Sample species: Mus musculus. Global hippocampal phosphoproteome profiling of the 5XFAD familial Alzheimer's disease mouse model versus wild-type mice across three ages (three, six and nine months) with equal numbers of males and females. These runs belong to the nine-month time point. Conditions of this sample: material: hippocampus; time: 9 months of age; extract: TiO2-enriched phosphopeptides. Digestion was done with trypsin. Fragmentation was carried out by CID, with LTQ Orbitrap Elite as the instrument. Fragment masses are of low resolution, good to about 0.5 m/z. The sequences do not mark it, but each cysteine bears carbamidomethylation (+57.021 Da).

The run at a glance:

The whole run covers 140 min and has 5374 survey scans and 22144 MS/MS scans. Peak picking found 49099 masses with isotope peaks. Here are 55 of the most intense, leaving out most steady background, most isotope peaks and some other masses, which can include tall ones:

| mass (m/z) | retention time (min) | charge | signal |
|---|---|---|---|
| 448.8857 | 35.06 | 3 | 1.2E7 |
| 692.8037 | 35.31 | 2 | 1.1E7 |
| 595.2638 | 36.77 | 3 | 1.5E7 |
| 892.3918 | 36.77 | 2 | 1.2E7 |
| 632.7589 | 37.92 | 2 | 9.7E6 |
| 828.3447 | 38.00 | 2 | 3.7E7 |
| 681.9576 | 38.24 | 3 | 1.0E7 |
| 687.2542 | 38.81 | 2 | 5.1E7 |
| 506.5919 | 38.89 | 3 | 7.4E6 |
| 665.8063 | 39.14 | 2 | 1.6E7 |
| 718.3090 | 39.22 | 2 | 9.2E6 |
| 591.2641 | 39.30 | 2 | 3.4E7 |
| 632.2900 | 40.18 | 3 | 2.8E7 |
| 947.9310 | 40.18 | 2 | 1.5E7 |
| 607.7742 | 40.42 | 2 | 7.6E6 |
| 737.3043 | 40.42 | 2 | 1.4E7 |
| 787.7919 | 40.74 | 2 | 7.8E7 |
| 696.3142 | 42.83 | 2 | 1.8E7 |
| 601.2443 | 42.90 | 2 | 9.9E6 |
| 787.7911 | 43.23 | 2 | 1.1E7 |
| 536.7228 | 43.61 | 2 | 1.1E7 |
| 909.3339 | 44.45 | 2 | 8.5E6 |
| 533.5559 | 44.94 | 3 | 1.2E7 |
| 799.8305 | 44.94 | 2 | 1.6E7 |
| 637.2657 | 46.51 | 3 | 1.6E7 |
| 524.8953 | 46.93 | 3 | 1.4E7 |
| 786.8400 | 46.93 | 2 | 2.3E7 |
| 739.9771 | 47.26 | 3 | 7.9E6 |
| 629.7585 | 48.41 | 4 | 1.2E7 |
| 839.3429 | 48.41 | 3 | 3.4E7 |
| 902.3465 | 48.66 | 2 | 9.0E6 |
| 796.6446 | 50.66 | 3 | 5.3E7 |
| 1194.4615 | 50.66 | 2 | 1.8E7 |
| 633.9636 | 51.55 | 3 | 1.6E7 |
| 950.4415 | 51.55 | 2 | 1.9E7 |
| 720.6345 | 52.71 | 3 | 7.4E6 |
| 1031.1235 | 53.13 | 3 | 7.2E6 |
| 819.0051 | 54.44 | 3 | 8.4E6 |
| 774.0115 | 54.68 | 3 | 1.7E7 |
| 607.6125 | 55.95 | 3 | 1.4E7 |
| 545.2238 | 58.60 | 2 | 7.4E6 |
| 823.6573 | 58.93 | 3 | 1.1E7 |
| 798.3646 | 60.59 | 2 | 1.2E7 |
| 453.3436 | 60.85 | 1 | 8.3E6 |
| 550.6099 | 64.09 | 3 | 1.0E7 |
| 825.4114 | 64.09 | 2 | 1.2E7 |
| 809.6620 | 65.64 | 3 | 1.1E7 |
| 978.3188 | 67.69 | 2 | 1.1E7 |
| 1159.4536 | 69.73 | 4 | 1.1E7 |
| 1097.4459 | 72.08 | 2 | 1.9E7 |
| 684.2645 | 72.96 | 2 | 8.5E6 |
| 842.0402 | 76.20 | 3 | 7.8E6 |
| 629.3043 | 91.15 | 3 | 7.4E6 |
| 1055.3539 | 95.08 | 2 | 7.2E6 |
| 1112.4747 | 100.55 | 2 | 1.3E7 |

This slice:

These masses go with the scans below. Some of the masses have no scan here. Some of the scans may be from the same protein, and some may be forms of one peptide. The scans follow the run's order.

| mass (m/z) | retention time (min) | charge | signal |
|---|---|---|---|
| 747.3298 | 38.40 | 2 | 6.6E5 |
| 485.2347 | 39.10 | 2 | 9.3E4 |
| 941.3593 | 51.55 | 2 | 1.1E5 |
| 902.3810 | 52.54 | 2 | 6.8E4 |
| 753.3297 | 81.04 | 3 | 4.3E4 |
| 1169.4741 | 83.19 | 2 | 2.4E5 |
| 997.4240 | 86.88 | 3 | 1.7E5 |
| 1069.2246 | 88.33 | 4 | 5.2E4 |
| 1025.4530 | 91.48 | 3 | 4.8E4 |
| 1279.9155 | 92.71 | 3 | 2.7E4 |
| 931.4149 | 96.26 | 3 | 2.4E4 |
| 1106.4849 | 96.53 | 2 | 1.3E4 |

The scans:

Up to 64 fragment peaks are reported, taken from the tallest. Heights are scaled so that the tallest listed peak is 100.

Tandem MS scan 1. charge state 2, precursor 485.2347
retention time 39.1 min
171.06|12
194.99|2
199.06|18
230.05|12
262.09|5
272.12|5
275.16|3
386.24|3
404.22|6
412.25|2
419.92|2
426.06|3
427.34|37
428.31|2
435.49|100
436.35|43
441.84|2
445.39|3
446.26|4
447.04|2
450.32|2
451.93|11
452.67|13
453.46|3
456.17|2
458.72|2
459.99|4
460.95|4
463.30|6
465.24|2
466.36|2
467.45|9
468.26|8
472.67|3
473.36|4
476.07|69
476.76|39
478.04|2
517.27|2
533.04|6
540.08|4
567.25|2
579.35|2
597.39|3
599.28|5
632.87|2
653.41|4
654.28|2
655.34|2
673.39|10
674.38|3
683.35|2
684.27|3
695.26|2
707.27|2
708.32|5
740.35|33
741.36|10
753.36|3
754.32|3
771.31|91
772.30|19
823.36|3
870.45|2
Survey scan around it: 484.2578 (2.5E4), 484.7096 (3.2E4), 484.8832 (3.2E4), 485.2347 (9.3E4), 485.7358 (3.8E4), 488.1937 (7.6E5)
Peptide matches:
  VVSS(+79.97)IEQK, probability 85%
  VVS(+79.97)SIEQK, probability 15%
Peaks accounted for (best match):
171.06	a2
199.06	b2
275.16	y2
404.22	y3
476.07	p-H2O²⁺
597.39	b6-H3PO4
673.39	y6-H3PO4
674.38	y6-H3PO4 iso1
684.27	y5
695.26	b6
753.36	y6-H2O
771.31	y6
823.36	b7
870.45	y7

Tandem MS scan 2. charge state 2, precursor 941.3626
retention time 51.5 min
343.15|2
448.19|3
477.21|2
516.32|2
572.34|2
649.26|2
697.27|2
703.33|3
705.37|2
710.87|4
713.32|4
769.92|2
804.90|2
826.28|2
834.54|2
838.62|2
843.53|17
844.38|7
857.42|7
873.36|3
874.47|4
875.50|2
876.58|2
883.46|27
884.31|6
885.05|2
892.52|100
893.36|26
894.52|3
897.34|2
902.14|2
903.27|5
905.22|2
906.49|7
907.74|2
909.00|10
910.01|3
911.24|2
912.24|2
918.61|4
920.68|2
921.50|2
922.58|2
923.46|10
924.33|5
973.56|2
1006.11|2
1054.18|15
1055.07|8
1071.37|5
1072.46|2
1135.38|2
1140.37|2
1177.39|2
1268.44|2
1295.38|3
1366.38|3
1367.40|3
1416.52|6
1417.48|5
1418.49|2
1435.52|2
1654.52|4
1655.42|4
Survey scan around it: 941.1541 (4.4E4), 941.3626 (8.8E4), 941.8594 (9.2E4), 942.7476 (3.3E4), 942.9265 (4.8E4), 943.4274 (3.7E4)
Peptide matches:
  ICLEAGS(+79.97)PTGS(+79.97)GDQSSR, probability 90%
Peaks accounted for:
477.21	y4
649.26	y6
713.32	b7-H3PO4
804.90	y15²⁺
873.36	y8
885.05	y16²⁺
892.52	p-H3PO4²⁺
973.56	y10-H3PO4
1071.37	y10
1072.46	y10 iso1
1135.38	b11-H3PO4
1140.37	y11-H3PO4
1268.44	y13-H3PO4
1295.38	y12
1366.38	y13
1367.40	y13 iso1
1435.52	b14-H3PO4

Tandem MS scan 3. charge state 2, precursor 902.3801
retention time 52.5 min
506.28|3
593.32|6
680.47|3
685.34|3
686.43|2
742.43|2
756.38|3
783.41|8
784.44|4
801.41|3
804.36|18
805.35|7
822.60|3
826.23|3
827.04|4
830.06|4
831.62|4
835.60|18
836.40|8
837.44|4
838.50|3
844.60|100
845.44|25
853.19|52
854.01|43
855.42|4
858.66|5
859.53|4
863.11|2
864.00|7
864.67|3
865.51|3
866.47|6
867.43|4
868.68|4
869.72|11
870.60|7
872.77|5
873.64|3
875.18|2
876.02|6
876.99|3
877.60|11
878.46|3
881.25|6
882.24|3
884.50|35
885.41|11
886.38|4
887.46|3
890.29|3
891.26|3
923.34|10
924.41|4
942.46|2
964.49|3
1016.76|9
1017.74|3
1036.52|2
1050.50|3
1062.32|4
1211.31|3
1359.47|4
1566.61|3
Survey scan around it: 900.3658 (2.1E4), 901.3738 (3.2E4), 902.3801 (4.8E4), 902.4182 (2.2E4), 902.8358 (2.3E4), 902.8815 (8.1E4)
Peptide matches:
  T(+79.97)HSTSSSIGSGESPFSR, probability 30%
  THSTSS(+79.97)SIGSGESPFSR, probability 15%
  THSTS(+79.97)SSIGSGESPFSR, probability 15%
  THSTSSS(+79.97)IGSGESPFSR, probability 10%
Peaks accounted for (best match):
506.28	y4
593.32	y5
783.41	b8-H3PO4
784.44	b8-H3PO4 iso1
853.19	p-H3PO4²⁺
866.47	y8
881.25	b8
882.24	b8 iso1
923.34	y9
924.41	y9 iso1
1036.52	y10
1211.31	b12

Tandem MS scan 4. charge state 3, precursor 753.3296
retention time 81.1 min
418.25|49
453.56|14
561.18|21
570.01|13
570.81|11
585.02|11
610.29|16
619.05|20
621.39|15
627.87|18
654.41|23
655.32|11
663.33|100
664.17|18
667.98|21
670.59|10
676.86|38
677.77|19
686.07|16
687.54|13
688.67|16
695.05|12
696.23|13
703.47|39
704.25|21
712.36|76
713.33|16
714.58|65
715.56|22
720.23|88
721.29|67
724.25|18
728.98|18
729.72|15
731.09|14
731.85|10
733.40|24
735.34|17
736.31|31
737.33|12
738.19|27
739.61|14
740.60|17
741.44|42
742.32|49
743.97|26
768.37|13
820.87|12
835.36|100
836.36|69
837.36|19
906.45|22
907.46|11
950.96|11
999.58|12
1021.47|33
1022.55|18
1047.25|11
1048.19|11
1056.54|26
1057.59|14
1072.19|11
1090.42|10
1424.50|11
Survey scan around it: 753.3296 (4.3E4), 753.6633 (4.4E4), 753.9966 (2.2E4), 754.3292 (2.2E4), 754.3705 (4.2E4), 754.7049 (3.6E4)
Peptide matches:
  HYTVGS(+79.97)YDSFDAPSDYIIK, probability 50%
  HYT(+79.97)VGSYDSFDAPSDYIIK, probability 25%
  HYTVGSYDS(+79.97)FDAPSDYIIK, probability 15%
Peaks accounted for (best match):
418.25	y7²⁺
585.02	y10²⁺
610.29	b10-H2O²⁺
627.87	b11-H3PO4²⁺
663.33	b12-H3PO4²⁺
676.86	b11²⁺
686.07	y12²⁺
703.47	b12-H2O²⁺
712.36	b12²⁺
738.19	y6
835.36	y7
836.36	y7 iso1
906.45	y8
907.46	y8 iso1
950.96	b17-H3PO4²⁺
1021.47	y9
1022.55	y9 iso1
1056.54	b18²⁺
1090.42	b9

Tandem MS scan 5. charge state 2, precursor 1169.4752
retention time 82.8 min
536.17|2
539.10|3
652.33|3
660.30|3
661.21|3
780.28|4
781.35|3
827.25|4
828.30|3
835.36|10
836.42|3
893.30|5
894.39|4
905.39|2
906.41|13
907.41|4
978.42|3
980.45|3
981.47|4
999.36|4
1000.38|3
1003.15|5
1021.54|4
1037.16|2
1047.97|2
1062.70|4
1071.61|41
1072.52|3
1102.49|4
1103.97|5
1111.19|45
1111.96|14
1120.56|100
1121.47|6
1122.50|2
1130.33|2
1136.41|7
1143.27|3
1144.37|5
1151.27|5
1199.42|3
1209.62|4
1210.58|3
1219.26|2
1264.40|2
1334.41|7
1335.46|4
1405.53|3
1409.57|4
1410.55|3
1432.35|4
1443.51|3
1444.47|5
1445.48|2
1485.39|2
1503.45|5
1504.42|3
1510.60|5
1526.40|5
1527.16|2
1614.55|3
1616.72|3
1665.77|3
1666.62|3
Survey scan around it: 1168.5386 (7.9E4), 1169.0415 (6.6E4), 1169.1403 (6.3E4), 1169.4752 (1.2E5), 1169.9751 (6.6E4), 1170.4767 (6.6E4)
Peptide matches:
  HYTVGS(+79.97)YDS(+79.97)FDAPSDYIIK, probability 55%
  HYT(+79.97)VGSYDS(+79.97)FDAPSDYIIK, probability 30%
Peaks accounted for (best match):
536.17	y4
835.36	y7
836.42	y7 iso1
905.39	b8-H3PO4
906.41	y8
907.41	y8 iso1
1021.54	y9
1120.56	p-H3PO4²⁺
1219.26	b10-H3PO4
1334.41	b11-H3PO4
1405.53	b12-H3PO4
1432.35	b11
1485.39	b12-H2O
1503.45	b12
1504.42	b12 iso1

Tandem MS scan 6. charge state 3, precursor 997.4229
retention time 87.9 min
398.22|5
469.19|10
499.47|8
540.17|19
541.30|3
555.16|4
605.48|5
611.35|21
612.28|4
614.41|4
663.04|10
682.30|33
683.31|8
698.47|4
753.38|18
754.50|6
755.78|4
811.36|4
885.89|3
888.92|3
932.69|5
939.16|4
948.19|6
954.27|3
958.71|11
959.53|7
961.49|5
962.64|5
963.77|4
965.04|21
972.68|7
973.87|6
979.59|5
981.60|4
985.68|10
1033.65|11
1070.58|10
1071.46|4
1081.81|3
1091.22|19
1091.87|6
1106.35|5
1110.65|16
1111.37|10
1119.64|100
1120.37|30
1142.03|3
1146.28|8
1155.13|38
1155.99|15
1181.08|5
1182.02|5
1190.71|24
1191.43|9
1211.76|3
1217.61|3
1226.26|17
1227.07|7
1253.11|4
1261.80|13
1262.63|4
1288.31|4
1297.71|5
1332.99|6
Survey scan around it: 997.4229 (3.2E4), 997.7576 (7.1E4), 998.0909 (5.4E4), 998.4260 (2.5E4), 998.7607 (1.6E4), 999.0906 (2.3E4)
Peptide matches:
  (+42.01)-AAAAAAAAAAGDSDS(+79.97)WDADTFSMEDPVRK, probability 65%
  (+42.01)-AAAAAAAAAAGDS(+79.97)DSWDADTFSMEDPVRK, probability 25%
Peaks accounted for (best match):
398.22	b5
469.19	b6
540.17	b7
541.30	b7 iso1
611.35	b8
612.28	b8 iso1
614.41	y5
663.04	y11²⁺
682.30	b9
683.31	b9 iso1
753.38	b10
754.50	b10 iso1
755.78	y13²⁺
961.49	y8
965.04	p-H3PO4³⁺
1033.65	y17²⁺
1070.58	y19-H3PO4²⁺
1091.22	y18²⁺
1110.65	y19-H2O²⁺
1119.64	y19²⁺
1155.13	y20²⁺
1190.71	y21²⁺
1226.26	y22²⁺
1261.80	y23²⁺

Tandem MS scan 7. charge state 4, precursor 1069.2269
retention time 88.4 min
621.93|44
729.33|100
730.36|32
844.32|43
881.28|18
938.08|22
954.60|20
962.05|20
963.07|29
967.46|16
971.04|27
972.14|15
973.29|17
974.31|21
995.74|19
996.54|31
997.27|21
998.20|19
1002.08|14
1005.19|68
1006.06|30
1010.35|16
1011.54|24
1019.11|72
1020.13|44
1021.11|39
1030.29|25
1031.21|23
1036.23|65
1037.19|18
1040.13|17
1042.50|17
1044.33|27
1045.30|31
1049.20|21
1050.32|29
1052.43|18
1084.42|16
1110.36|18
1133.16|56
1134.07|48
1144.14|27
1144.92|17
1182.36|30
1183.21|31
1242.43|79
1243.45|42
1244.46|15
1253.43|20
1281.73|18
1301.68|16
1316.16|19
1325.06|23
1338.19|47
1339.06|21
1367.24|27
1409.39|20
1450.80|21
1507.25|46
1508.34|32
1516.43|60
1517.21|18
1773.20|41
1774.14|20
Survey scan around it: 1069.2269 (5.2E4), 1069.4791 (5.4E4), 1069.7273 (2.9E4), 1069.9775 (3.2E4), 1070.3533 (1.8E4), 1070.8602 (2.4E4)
Peptide matches:
  VVIPRDS(+79.97)DSGDALCDLYVEPEAS(+79.97)PATLPATEDPPCLSR via the M+1 peak, probability 25%
  VVIPRDSDS(+79.97)GDALCDLYVEPEAS(+79.97)PATLPATEDPPCLSR via the M+1 peak, probability 25%
  VVIPRDS(+79.97)DS(+79.97)GDALCDLYVEPEASPATLPATEDPPCLSR via the M+1 peak, probability 25%
  VVIPRDSDSGDALCDLY(+79.97)VEPEAS(+79.97)PATLPATEDPPCLSR via the M+1 peak, probability 5%
Peaks accounted for (best match):
621.93	y11²⁺
729.33	y6
730.36	y6 iso1
844.32	y7
973.29	y8
1045.30	y19²⁺
1242.43	y11
1243.45	y11 iso1
1316.16	b23-H2O²⁺
1325.06	b23²⁺ or b24-H3PO4²⁺
1409.39	b25²⁺
1450.80	b26-H2O²⁺
1507.25	b27-H2O²⁺
1516.43	b27²⁺
1773.20	b32²⁺

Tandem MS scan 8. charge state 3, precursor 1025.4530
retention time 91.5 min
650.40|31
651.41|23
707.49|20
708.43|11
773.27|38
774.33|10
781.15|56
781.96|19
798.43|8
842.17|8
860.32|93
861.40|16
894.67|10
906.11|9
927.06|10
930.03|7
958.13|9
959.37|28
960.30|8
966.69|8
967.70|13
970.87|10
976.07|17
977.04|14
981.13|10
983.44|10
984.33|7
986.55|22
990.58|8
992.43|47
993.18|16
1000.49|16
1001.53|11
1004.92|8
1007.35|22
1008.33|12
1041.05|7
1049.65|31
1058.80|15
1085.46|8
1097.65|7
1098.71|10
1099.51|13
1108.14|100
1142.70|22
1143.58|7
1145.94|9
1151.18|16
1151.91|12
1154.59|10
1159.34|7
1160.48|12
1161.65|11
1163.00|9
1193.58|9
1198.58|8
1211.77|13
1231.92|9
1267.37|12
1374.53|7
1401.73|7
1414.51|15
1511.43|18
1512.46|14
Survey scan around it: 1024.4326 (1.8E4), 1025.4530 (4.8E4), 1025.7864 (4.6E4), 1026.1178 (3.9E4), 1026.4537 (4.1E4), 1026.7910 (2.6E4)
Peptide matches:
  IYIDS(+79.97)PTNTSISAAS(+79.97)FSSLVSPQGGDGSR, probability 25%
  IYIDS(+79.97)PTNTSISAASFS(+79.97)SLVSPQGGDGSR, probability 15%
  IYIDS(+79.97)PTNTSIS(+79.97)AASFSSLVSPQGGDGSR, probability 10%
  IYIDS(+79.97)PTNTS(+79.97)ISAASFSSLVSPQGGDGSR, probability 10%
Peaks accounted for (best match):
773.27	y8
774.33	y8 iso1
781.15	y15²⁺
860.32	y9
861.40	y9 iso1
959.37	y10
960.30	y10 iso1
992.43	p-H3PO4³⁺
1049.65	b19-H2O²⁺
1058.80	b19²⁺ or b20-H3PO4²⁺
1085.46	b9
1108.14	b20²⁺
1151.18	b22-H3PO4²⁺
1151.91	b21²⁺
1159.34	y12
1401.73	b28-H3PO4²⁺

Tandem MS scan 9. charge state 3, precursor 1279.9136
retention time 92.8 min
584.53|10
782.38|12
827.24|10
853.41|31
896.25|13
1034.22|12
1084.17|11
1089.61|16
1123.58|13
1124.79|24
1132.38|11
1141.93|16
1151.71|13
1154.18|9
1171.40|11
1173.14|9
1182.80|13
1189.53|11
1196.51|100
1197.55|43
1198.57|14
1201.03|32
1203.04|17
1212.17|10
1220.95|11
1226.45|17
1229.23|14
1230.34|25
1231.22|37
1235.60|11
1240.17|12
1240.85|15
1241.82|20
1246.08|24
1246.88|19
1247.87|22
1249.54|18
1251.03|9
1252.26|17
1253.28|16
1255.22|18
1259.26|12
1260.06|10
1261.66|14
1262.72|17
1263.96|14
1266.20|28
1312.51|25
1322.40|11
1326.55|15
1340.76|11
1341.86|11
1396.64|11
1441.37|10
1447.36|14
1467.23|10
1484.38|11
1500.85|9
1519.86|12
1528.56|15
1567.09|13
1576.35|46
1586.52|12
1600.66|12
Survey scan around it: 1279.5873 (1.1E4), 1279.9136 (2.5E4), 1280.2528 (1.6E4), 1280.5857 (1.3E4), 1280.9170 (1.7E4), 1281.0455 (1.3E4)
Peptide matches:
  TSPSSFPS(+79.97)PSTQPPGPSWTATFDTVPMDAPTGPPVSK via the M+1 peak, probability 20%
  TS(+79.97)PSSFPSPSTQPPGPSWTATFDTVPMDAPTGPPVSK via the M+1 peak, probability 15%
  TSPSS(+79.97)FPSPSTQPPGPSWTATFDTVPMDAPTGPPVSK via the M+1 peak, probability 5%
Peaks accounted for (best match):
584.53	y6
782.38	y8
853.41	y9
1151.71	y22²⁺
1196.51	y12
1197.55	y12 iso1
1212.17	b23-H2O²⁺
1220.95	b23²⁺
1262.72	b24-H2O²⁺
1396.64	y14
1567.09	y30²⁺ or y31-H3PO4²⁺
1576.35	b30²⁺

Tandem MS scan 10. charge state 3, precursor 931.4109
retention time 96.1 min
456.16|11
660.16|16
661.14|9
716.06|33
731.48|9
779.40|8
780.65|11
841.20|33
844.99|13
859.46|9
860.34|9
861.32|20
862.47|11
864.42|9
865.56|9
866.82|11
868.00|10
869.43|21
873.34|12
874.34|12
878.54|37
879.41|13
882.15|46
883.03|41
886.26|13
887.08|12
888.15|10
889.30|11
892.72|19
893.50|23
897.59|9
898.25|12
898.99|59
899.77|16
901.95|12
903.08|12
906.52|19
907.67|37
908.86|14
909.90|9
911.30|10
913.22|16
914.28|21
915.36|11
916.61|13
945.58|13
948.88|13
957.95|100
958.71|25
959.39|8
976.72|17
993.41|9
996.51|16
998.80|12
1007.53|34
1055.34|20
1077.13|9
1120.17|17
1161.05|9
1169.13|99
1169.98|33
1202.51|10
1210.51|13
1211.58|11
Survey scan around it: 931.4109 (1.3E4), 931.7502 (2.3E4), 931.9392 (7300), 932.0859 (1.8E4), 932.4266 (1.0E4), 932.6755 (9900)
Peptide matches:
  ENVIPLLVTS(+79.97)NSDQFLTT(+79.97)PDGDEK, probability 40%
  ENVIPLLVT(+79.97)SNSDQFLTT(+79.97)PDGDEK, probability 25%
  ENVIPLLVTSNS(+79.97)DQFLTT(+79.97)PDGDEK, probability 25%
Peaks accounted for (best match):
456.16	b4
660.16	y6
661.14	y6 iso1
779.40	b7
841.20	y7
869.43	b15²⁺
878.54	b8
879.41	b8 iso1
898.99	p-H3PO4³⁺
907.67	y15²⁺
957.95	y16²⁺
976.72	b17²⁺
1007.53	y17²⁺
1055.34	y9
1169.13	y20²⁺
1202.51	y10

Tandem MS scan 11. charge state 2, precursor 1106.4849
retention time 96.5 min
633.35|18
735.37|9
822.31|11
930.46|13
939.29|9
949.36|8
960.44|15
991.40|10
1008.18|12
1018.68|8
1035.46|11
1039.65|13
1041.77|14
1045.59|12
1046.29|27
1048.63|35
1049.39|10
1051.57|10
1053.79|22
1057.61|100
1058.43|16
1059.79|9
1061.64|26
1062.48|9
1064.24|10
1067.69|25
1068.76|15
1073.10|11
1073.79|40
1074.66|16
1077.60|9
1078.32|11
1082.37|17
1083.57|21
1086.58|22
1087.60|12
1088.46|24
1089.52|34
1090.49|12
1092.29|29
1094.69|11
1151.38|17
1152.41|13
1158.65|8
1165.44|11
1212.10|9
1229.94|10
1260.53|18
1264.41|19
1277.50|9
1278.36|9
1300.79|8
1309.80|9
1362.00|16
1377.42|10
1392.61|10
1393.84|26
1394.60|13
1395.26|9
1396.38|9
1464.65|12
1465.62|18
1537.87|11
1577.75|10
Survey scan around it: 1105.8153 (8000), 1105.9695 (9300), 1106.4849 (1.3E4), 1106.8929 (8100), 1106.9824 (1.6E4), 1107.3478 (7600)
Peptide matches:
  TAFDEAIAELDTLSEES(+79.97)YK, probability 40%
  TAFDEAIAELDTLS(+79.97)EESYK, probability 35%
  TAFDEAIAELDTLSEESY(+79.97)K, probability 15%
Peaks accounted for (best match):
735.37	y5
822.31	y6
930.46	b9-H2O
1018.68	y8-H2O
1057.61	p-H3PO4²⁺
1061.64	b10
1062.48	b10 iso1
1151.38	y9
1152.41	y9 iso1
1158.65	b11-H2O
1264.41	y10
1277.50	b12
1278.36	b12 iso1
1464.65	y12
1577.75	y13

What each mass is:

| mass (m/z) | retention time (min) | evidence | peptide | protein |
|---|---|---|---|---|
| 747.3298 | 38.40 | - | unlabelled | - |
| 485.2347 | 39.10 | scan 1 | VVSS(+79.97)IEQK (site uncertain) | Ywhaz |
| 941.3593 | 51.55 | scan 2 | ICLEAGS(+79.97)PTGS(+79.97)GDQSSR | Amer2 |
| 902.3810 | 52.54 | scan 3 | T(+79.97)HSTSSSIGSGESPFSR (only a guess) | Ndrg3, if the peptide is right |
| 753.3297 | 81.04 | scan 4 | HYTVGS(+79.97)YDSFDAPSDYIIK (site uncertain) | Shank1 |
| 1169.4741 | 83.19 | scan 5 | HYTVGS(+79.97)YDS(+79.97)FDAPSDYIIK (site uncertain) | Shank1 |
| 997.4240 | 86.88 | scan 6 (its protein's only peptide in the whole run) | (+42.01)-AAAAAAAAAAGDSDS(+79.97)WDADTFSMEDPVRK (site uncertain) | Eif3j1 (or a close relative) (rests on one peptide) |
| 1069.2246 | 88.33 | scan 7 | VVIPRDS(+79.97)DSGDALCDLYVEPEAS(+79.97)PATLPATEDPPCLSR via the M+1 peak (only a guess) | Amer2, if the peptide is right |
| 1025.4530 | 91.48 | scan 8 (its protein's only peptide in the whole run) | IYIDS(+79.97)PTNTSISAAS(+79.97)FSSLVSPQGGDGSR (only a guess) | Smpd3, if the peptide is right (rests on one peptide) |
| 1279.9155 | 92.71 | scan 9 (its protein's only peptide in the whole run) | TSPSSFPS(+79.97)PSTQPPGPSWTATFDTVPMDAPTGPPVSK via the M+1 peak (only a guess) | Ppp6r1, if the peptide is right (rests on one peptide) |
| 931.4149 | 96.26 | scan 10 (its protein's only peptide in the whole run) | ENVIPLLVTS(+79.97)NSDQFLTT(+79.97)PDGDEK (site uncertain) | Tapt1 (rests on one peptide) |
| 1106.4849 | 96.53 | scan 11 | TAFDEAIAELDTLSEES(+79.97)YK (site uncertain) | Ywhaz |

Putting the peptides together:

- Scans 1 and 11: 2 peptides of 14-3-3 protein zeta/delta (Ywhaz, P63101). These scans cover residues 61-68 and 194-212 of its 245 residues.